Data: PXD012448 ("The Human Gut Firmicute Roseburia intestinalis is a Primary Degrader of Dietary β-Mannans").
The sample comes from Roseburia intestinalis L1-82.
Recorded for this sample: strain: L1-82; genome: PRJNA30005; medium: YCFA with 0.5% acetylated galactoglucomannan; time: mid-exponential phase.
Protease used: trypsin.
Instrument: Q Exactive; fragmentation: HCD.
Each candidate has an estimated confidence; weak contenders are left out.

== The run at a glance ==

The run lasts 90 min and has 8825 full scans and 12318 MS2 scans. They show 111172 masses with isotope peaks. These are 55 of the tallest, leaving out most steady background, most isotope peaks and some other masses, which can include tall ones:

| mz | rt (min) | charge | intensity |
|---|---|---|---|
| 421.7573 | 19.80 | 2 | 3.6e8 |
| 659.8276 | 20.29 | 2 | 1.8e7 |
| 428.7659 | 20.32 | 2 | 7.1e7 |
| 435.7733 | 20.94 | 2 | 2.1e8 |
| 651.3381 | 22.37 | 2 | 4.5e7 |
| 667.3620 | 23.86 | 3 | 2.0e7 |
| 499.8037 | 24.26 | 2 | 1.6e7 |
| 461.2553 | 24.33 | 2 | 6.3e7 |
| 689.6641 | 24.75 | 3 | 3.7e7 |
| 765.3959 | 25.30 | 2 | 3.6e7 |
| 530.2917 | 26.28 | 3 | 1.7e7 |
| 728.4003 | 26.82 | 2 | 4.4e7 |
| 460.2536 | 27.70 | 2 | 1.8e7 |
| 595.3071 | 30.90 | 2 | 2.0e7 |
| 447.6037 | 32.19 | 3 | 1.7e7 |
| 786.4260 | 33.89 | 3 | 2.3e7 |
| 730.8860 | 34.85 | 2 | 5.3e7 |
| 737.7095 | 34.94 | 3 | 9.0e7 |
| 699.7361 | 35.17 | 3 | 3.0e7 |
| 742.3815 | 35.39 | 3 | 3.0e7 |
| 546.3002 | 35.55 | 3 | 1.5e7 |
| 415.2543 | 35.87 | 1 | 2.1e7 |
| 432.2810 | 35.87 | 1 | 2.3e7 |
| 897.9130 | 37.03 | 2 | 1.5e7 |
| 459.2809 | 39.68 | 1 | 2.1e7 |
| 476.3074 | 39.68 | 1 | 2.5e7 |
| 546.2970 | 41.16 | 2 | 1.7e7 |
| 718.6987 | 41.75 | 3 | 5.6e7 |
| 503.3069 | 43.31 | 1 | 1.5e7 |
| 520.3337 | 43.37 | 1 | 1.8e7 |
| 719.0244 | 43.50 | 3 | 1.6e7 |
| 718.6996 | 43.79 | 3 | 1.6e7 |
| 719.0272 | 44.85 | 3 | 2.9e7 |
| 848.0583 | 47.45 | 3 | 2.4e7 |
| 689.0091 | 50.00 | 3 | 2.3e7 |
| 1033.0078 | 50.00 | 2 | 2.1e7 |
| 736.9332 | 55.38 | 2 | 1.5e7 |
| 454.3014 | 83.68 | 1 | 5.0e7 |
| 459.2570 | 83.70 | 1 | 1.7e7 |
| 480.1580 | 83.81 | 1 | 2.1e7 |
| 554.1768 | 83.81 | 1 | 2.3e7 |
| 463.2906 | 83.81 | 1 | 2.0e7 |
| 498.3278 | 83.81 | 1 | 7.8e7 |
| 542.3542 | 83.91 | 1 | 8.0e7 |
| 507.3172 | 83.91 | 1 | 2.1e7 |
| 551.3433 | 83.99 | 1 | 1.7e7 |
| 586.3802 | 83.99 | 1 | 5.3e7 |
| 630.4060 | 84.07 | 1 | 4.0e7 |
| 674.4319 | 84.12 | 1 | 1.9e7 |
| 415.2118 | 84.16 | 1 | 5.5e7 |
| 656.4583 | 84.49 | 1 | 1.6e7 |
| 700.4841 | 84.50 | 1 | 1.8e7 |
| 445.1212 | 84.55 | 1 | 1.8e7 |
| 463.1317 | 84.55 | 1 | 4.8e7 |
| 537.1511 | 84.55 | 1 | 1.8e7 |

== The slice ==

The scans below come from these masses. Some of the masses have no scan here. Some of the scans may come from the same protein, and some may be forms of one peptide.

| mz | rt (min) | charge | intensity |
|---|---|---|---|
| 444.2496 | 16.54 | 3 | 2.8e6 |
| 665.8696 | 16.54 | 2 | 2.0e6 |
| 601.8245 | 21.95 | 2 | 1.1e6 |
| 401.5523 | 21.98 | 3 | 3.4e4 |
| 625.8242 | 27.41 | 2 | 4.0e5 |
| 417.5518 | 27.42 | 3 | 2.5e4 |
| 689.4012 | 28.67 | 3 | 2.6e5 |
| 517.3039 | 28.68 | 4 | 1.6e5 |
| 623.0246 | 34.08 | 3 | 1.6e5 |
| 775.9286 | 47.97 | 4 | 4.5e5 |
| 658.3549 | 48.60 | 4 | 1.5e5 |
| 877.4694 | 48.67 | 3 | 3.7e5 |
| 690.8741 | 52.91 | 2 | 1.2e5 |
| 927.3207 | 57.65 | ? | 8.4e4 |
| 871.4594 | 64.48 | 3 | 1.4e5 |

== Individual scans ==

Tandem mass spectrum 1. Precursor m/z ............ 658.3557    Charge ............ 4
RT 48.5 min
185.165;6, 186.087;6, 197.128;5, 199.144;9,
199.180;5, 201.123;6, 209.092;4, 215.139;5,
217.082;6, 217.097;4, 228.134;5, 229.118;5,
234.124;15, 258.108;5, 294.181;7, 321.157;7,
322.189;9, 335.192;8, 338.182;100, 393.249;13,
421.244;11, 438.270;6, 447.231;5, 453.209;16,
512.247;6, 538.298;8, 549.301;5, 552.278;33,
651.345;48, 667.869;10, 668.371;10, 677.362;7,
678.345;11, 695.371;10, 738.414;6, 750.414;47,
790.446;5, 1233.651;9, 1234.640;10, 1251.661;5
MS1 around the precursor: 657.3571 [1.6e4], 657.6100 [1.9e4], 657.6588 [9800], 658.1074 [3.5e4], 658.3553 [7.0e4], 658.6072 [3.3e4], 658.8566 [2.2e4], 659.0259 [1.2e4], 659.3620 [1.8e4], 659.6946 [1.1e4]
Ions assigned:
* 338.182 = y2
* 453.209 = y3
* 552.278 = y4
* 651.345 = y5
* 750.414 = y6
* 438.270 = b4
* 695.371 = b6
* 1251.661 = b11
* 321.157 = y2-NH3
* 209.092 = b2-NH3
* 421.244 = b4-NH3
* 549.301 = b5-NH3
* 677.362 = b6-H2O
* 678.345 = b6-NH3
* 790.446 = b7-H2O
* 1233.651 = b11-H2O
* 1234.640 = b11-NH3
* 199.144 = VV internal
* 201.123 = IS internal
* 217.082 = SE internal
* 228.134 = VQ internal
* 258.108 = QE internal
First choice: QPIVQEISENIKDAQSVVVVDYR via the M+1 peak
Est. probability: 90%
Source protein: Large ribosomal subunit protein uL10 (rplJ, C7G6S3)

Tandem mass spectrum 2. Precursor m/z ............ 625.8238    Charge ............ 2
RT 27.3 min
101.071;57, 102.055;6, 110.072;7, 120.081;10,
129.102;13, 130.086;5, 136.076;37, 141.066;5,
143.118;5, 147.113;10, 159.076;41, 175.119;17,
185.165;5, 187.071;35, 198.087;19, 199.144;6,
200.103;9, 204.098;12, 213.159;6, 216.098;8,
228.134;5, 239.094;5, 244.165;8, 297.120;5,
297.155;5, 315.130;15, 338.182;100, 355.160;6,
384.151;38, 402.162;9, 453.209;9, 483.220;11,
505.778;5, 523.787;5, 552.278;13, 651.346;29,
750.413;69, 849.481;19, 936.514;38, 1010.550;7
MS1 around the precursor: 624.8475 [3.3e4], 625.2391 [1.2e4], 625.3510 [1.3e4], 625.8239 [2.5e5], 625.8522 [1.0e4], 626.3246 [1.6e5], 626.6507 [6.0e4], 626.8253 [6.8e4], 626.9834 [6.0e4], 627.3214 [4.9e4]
Ions assigned:
* 175.119 = y1
* 338.182 = y2
* 453.209 = y3
* 552.278 = y4
* 651.346 = y5
* 750.413 = y6
* 849.481 = y7
* 936.514 = y8
* 187.071 = b2
* 315.130 = b3
* 402.162 = b4
* 523.787 = y9-H2O(2+)
* 297.120 = b3-H2O
* 384.151 = b4-H2O
* 483.220 = b5-H2O
* 159.076 = a2
* 198.087 = QS-H2O internal
* 199.144 = VV internal
* 200.103 = AQ internal
* 216.098 = QS internal
* 101.071 = immonium Q
* 136.076 = immonium Y
First choice: DAQSVVVVDYR
Est. probability: 99%
Source protein: Large ribosomal subunit protein uL10 (rplJ, C7G6S3)

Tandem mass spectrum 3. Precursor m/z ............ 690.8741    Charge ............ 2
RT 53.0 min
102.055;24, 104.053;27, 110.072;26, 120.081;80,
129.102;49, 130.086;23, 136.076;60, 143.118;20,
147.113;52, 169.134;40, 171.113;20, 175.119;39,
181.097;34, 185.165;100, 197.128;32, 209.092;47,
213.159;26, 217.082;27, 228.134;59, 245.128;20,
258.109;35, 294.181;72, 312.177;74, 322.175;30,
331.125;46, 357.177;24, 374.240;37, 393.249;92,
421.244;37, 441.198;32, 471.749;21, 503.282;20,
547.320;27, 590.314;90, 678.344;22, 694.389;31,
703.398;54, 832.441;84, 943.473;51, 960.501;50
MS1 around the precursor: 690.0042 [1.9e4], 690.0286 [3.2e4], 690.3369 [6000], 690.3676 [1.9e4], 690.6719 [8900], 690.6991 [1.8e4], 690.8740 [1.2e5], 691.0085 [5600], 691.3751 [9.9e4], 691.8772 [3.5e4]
Ions assigned:
* 147.113 = y1
* 374.240 = y3
* 503.282 = y4
* 590.314 = y5
* 703.398 = y6
* 832.441 = y7
* 960.501 = y8
* 209.092 = b2
* 322.175 = b3
* 421.244 = b4
* 678.344 = b6
* 129.102 = y1-H2O
* 130.086 = y1-NH3
* 943.473 = y8-NH3
* 471.749 = y8-H2O(2+)
* 181.097 = a2
* 294.181 = a3
* 393.249 = a4
* 185.165 = IV-CO internal
* 213.159 = IV internal
* 217.082 = SE internal
* 228.134 = VQ internal
* 258.109 = QE internal
* 331.125 = SEN internal
* 357.177 = VQE internal
* 102.055 = immonium E
First choice: (pyro)-QPIVQEISENIK
Est. probability: 99%
Source protein: Large ribosomal subunit protein uL10 (rplJ, C7G6S3)

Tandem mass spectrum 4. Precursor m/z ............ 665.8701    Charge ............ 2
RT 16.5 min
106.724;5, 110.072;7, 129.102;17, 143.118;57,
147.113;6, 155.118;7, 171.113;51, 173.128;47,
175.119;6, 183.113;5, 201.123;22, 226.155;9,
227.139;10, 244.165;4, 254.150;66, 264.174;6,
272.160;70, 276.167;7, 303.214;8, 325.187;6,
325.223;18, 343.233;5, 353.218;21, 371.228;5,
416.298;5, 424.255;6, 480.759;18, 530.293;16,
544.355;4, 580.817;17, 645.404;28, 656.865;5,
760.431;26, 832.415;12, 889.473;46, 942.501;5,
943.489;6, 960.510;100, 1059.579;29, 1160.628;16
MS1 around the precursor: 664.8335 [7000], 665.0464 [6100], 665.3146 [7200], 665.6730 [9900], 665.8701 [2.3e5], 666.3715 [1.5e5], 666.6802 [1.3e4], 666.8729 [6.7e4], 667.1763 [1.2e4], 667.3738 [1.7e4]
Ions assigned:
* 147.113 = y1
* 303.214 = y2
* 416.298 = y3
* 544.355 = y4
* 645.404 = y5
* 760.431 = y6
* 889.473 = y7
* 960.510 = y8
* 480.759 = y8(2+)
* 1059.579 = y9
* 530.293 = y9(2+)
* 1160.628 = y10
* 580.817 = y10(2+)
* 171.113 = b2
* 272.160 = b3
* 371.228 = b4
* 129.102 = y1-H2O
* 942.501 = y8-H2O
* 943.489 = y8-NH3
* 254.150 = b3-H2O
* 353.218 = b4-H2O
* 424.255 = b5-H2O
* 143.118 = a2
* 244.165 = a3
* 343.233 = a4
* 656.865 = precursor-H2O(2+)
* 173.128 = TV-CO internal
* 183.113 = TV-H2O internal
* 201.123 = TV internal
First choice: GLTVAEDTQLRK
Est. probability: 99%
Source protein: Large ribosomal subunit protein uL10 (rplJ, C7G6S3)

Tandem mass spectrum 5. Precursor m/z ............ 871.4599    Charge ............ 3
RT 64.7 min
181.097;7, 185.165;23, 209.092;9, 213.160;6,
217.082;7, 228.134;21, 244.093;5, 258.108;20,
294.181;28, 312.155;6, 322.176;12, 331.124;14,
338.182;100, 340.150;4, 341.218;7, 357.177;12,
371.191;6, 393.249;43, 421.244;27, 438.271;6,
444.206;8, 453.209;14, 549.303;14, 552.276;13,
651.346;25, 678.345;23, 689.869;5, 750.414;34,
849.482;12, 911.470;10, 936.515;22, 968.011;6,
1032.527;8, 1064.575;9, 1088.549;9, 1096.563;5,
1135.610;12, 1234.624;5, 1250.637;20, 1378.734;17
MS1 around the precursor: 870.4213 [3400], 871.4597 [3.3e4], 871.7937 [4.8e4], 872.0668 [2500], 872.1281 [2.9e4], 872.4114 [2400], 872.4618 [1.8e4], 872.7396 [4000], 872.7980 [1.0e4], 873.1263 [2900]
Compared with scan 3, the neutral mass is about 1231.62 Da heavier. Recurring here: that scan's b2, b3, b4 and b6. Moved by the same mass: that scan's y1 to 1378.734 (y12 here).
Ions assigned:
* 338.182 = y2
* 453.209 = y3
* 552.276 = y4
* 651.346 = y5
* 750.414 = y6
* 849.482 = y7
* 936.515 = y8
* 1064.575 = y9
* 1135.610 = y10
* 1250.637 = y11
* 1378.734 = y12
* 689.869 = y12(2+)
* 911.470 = y16(2+)
* 968.011 = y17(2+)
* 1032.527 = y18(2+)
* 1096.563 = y19(2+)
* 209.092 = b2
* 322.176 = b3
* 421.244 = b4
* 549.303 = b5
* 678.345 = b6
* 1234.624 = b11
* 181.097 = a2
* 294.181 = a3
* 393.249 = a4
* 185.165 = IV-CO internal
* 213.160 = IV internal
* 217.082 = SE internal
* 228.134 = VQ internal
* 244.093 = EN internal
* 258.108 = QE internal
* 331.124 = SEN internal
* 341.218 = IVQ internal
* 357.177 = VQE internal
* 371.191 = QEI internal
* 438.271 = PIVQ internal
* 444.206 = ISEN internal
First choice: (pyro)-QPIVQEISENIKDAQSVVVVDYR
Est. probability: 99%
Source protein: Large ribosomal subunit protein uL10 (rplJ, C7G6S3)

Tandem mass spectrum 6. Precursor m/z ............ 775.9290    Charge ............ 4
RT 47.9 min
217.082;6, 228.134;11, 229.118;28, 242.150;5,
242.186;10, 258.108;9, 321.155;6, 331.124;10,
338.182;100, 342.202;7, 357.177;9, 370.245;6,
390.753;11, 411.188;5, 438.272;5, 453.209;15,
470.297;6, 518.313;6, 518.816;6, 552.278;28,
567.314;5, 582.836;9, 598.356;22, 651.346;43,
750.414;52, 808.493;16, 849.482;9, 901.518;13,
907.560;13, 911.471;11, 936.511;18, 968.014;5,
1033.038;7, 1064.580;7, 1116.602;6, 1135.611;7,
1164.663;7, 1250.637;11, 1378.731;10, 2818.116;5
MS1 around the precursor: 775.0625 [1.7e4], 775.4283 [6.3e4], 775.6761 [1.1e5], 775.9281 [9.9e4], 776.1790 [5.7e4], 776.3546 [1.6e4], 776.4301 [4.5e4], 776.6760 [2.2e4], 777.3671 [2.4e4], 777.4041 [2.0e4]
Ions assigned:
* 338.182 = y2
* 453.209 = y3
* 552.278 = y4
* 651.346 = y5
* 750.414 = y6
* 849.482 = y7
* 936.511 = y8
* 1064.580 = y9
* 1135.611 = y10
* 1250.637 = y11
* 1378.731 = y12
* 911.471 = y16(2+)
* 968.014 = y17(2+)
* 229.118 = b2
* 342.202 = b3
* 470.297 = b4
* 598.356 = b5
* 808.493 = b7
* 907.560 = b8
* 518.313 = b9(2+)
* 1164.663 = b10
* 582.836 = b10(2+)
* 321.155 = y2-NH3
* 1116.602 = b20-H2O(2+)
* 217.082 = SE internal
* 228.134 = VQ internal
* 242.186 = LK internal
* 258.108 = QE internal
* 331.124 = SEN internal
* 357.177 = VQE internal
* 370.245 = LKQ internal
* 438.272 = QPIV internal
* 567.314 = PIVQE internal
* 518.816 = b9(2+) M+1
First choice: VELKQPIVQEISENIKDAQSVVVVDYR via the M+2 peak
Est. probability: 99%
Source protein: Large ribosomal subunit protein uL10 (rplJ, C7G6S3)

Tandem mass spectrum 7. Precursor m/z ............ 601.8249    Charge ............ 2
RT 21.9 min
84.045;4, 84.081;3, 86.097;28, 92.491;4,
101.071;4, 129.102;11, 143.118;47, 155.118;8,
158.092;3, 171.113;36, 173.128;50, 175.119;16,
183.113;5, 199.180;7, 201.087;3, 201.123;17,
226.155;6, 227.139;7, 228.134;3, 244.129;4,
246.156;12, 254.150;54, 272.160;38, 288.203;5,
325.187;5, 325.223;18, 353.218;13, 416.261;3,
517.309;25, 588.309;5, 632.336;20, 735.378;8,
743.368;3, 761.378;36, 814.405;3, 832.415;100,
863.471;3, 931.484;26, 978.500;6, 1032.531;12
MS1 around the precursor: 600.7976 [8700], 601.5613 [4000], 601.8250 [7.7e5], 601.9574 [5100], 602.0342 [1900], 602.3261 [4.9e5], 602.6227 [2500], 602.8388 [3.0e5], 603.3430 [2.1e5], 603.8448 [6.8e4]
Compared with scan 4, this peptide measures about 128.09 Da lighter. The peaks in common include scan 4's b2 and b3. Moved by the same mass: that scan's y2 to 175.119 (y1 here), y3 to 288.203 (y2 here), y4 to 416.261 (y3 here), y5 to 517.309 (y4 here), y6 to 632.336 (y5 here).
Ions assigned:
* 175.119 = y1
* 288.203 = y2
* 416.261 = y3
* 517.309 = y4
* 632.336 = y5
* 761.378 = y6
* 832.415 = y7
* 931.484 = y8
* 1032.531 = y9
* 171.113 = b2
* 272.160 = b3
* 158.092 = y1-NH3
* 743.368 = y6-H2O
* 814.405 = y7-H2O
* 254.150 = b3-H2O
* 353.218 = b4-H2O
* 143.118 = a2
* 173.128 = TV-CO internal
* 183.113 = TV-H2O internal
* 201.087 = AE internal
* 201.123 = TV internal
* 84.045 = immonium E-H2O
* 86.097 = immonium L/I
* 101.071 = immonium Q
First choice: GLTVAEDTQLR
Est. probability: 99%
Source protein: Large ribosomal subunit protein uL10 (rplJ, C7G6S3)

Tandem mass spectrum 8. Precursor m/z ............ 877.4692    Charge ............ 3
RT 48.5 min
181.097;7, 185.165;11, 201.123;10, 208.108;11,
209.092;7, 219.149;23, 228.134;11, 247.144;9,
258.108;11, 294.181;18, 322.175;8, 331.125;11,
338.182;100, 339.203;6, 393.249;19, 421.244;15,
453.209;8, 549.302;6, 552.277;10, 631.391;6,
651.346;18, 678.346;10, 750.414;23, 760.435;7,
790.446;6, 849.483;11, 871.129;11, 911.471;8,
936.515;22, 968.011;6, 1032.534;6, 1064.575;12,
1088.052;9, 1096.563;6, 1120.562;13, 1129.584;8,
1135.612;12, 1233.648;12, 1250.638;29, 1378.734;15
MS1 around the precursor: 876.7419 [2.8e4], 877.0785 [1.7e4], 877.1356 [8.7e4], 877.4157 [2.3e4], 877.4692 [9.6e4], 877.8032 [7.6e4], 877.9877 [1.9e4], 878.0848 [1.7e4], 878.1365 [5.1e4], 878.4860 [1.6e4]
Ions assigned:
* 338.182 = y2
* 453.209 = y3
* 552.277 = y4
* 651.346 = y5
* 750.414 = y6
* 849.483 = y7
* 936.515 = y8
* 1064.575 = y9
* 1135.612 = y10
* 1250.638 = y11
* 1378.734 = y12
* 911.471 = y16(2+)
* 968.011 = y17(2+)
* 1032.534 = y18(2+)
* 1096.563 = y19(2+)
* 339.203 = b3
* 1088.052 = y19-NH3(2+)
* 208.108 = b2-H2O
* 209.092 = b2-NH3
* 322.175 = b3-NH3
* 421.244 = b4-NH3
* 549.302 = b5-NH3
* 678.346 = b6-NH3
* 790.446 = b7-H2O
* 1120.562 = b10-H2O
* 1233.648 = b11-H2O
* 871.129 = precursor-H2O(3+)
* 201.123 = IS internal
* 228.134 = VQ internal
* 258.108 = QE internal
* 331.125 = SEN internal
First choice: QPIVQEISENIKDAQSVVVVDYR via the M+1 peak
Est. probability: 99%
Source protein: Large ribosomal subunit protein uL10 (rplJ, C7G6S3)

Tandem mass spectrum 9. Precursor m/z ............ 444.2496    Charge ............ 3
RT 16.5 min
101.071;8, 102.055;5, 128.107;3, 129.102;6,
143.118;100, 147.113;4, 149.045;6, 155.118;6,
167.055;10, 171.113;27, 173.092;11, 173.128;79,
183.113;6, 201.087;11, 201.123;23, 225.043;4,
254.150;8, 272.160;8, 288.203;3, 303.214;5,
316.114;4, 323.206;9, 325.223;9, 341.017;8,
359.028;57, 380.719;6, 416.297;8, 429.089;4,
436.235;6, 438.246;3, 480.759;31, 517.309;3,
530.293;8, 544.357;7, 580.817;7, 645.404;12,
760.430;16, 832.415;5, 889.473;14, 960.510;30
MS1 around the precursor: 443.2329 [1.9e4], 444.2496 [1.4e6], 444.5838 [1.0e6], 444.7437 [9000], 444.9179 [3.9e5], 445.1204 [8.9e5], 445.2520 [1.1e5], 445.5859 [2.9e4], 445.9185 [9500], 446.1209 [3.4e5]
The same neutral mass as scan 4, at another charge and at about the same time. The peaks in common include that scan's y4, y5, y6, y7, y8, y8(2+), y9(2+) and y10(2+).
Ions assigned:
* 147.113 = y1
* 303.214 = y2
* 416.297 = y3
* 544.357 = y4
* 645.404 = y5
* 323.206 = y5(2+)
* 760.430 = y6
* 380.719 = y6(2+)
* 889.473 = y7
* 960.510 = y8
* 480.759 = y8(2+)
* 530.293 = y9(2+)
* 580.817 = y10(2+)
* 171.113 = b2
* 272.160 = b3
* 129.102 = y1-H2O
* 436.235 = y7-H2O(2+)
* 254.150 = b3-H2O
* 143.118 = a2
* 438.246 = precursor-H2O(3+)
* 173.092 = AE-CO internal
* 173.128 = TV-CO internal
* 183.113 = TV-H2O internal
* 201.087 = AE internal
* 201.123 = TV internal
* 316.114 = AED internal
* 101.071 = immonium Q
* 102.055 = immonium E
First choice: GLTVAEDTQLRK
Est. probability: 99%
Source protein: Large ribosomal subunit protein uL10 (rplJ, C7G6S3)

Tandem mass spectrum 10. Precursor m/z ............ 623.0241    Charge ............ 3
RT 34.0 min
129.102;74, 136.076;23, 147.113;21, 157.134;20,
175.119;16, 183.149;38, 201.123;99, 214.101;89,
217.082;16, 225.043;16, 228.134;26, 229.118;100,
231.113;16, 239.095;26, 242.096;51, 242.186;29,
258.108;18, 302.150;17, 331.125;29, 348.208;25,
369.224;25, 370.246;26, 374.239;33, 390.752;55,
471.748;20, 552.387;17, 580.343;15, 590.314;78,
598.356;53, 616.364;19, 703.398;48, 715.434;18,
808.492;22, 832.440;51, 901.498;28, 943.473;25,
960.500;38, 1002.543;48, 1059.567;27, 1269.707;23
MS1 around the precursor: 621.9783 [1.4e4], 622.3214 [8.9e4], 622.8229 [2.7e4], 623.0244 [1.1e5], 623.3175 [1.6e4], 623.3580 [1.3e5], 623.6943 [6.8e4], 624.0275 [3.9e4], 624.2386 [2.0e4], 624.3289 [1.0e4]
Relative to scan 3, the neutral mass is about 486.32 Da heavier. Recurring here: scan 3's y1, y3, y5, y6, y7 and y8. Moved by the same mass: that scan's b3 to 808.492 (b7 here).
Ions assigned:
* 147.113 = y1
* 374.239 = y3
* 590.314 = y5
* 703.398 = y6
* 832.440 = y7
* 960.500 = y8
* 1059.567 = y9
* 1269.707 = y11
* 229.118 = b2
* 598.356 = b5
* 348.208 = b6(2+)
* 808.492 = b7
* 129.102 = y1-H2O
* 242.186 = y2-H2O
* 943.473 = y8-NH3
* 471.748 = y8-H2O(2+)
* 580.343 = b5-H2O
* 201.123 = a2
* 217.082 = SE internal
* 228.134 = VQ internal
* 258.108 = QE internal
* 331.125 = SEN internal
* 370.246 = LKQ internal
First choice: VELKQPIVQEISENIK
Est. probability: 99%
Source protein: Large ribosomal subunit protein uL10 (rplJ, C7G6S3)

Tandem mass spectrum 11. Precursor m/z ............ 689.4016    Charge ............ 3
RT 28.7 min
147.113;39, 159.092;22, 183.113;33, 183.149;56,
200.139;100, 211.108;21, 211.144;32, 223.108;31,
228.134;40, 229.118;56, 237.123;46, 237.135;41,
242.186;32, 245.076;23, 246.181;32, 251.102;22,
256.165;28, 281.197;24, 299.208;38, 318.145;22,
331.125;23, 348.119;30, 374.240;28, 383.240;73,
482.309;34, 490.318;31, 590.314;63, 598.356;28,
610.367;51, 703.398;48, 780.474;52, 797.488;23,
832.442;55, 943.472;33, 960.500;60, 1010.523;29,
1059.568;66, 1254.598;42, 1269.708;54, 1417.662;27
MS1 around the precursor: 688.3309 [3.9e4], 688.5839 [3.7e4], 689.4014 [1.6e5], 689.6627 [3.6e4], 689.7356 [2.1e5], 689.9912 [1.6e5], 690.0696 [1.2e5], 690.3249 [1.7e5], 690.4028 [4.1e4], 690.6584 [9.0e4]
Compared with scan 10, the neutral mass is about 199.13 Da heavier. The peaks in common include that scan's y1, y3, y5, y6, y7, y8, y9 and y11. Shifted by that mass: scan 10's b5 to 797.488 (b7 here).
Ions assigned:
* 147.113 = y1
* 374.240 = y3
* 590.314 = y5
* 703.398 = y6
* 832.442 = y7
* 960.500 = y8
* 1059.568 = y9
* 1269.708 = y11
* 200.139 = b2
* 299.208 = b3
* 797.488 = b7
* 242.186 = y2-H2O
* 943.472 = y8-NH3
* 183.113 = b2-NH3
* 281.197 = b3-H2O
* 183.149 = PI-CO internal
* 211.108 = VE-H2O internal
* 211.144 = PI internal
* 228.134 = VQ internal
* 229.118 = VE internal
* 331.125 = SEN internal
First choice: AKVELKQPIVQEISENIK
Est. probability: 99%
Source protein: Large ribosomal subunit protein uL10 (rplJ, C7G6S3)

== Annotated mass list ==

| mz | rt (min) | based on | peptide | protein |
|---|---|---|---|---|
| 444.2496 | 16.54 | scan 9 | GLTVAEDTQLRK | rplJ |
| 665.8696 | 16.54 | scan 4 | GLTVAEDTQLRK | rplJ |
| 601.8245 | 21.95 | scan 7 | GLTVAEDTQLR | rplJ |
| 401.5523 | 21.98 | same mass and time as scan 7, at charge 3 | GLTVAEDTQLR | rplJ |
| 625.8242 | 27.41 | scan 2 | DAQSVVVVDYR | rplJ |
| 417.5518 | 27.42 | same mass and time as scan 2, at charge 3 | DAQSVVVVDYR | rplJ |
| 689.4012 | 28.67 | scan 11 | AKVELKQPIVQEISENIK | rplJ |
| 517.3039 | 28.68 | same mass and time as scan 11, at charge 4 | AKVELKQPIVQEISENIK | rplJ |
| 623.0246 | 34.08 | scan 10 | VELKQPIVQEISENIK | rplJ |
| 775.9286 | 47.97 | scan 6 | VELKQPIVQEISENIKDAQSVVVVDYR via the M+2 peak | rplJ |
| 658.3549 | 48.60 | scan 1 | QPIVQEISENIKDAQSVVVVDYR via the M+1 peak | rplJ |
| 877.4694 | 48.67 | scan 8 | QPIVQEISENIKDAQSVVVVDYR via the M+1 peak | rplJ |
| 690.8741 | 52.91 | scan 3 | (pyro)-QPIVQEISENIK | rplJ |
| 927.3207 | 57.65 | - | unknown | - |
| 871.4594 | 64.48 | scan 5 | (pyro)-QPIVQEISENIKDAQSVVVVDYR | rplJ |

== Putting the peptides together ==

- Scans 1, 2, 3, 4, 5, 6, 7, 8, 9, 10 and 11: 8 peptides of Large ribosomal subunit protein uL10 (rplJ, C7G6S3). These scans cover residues 2-42 of its 187 residues.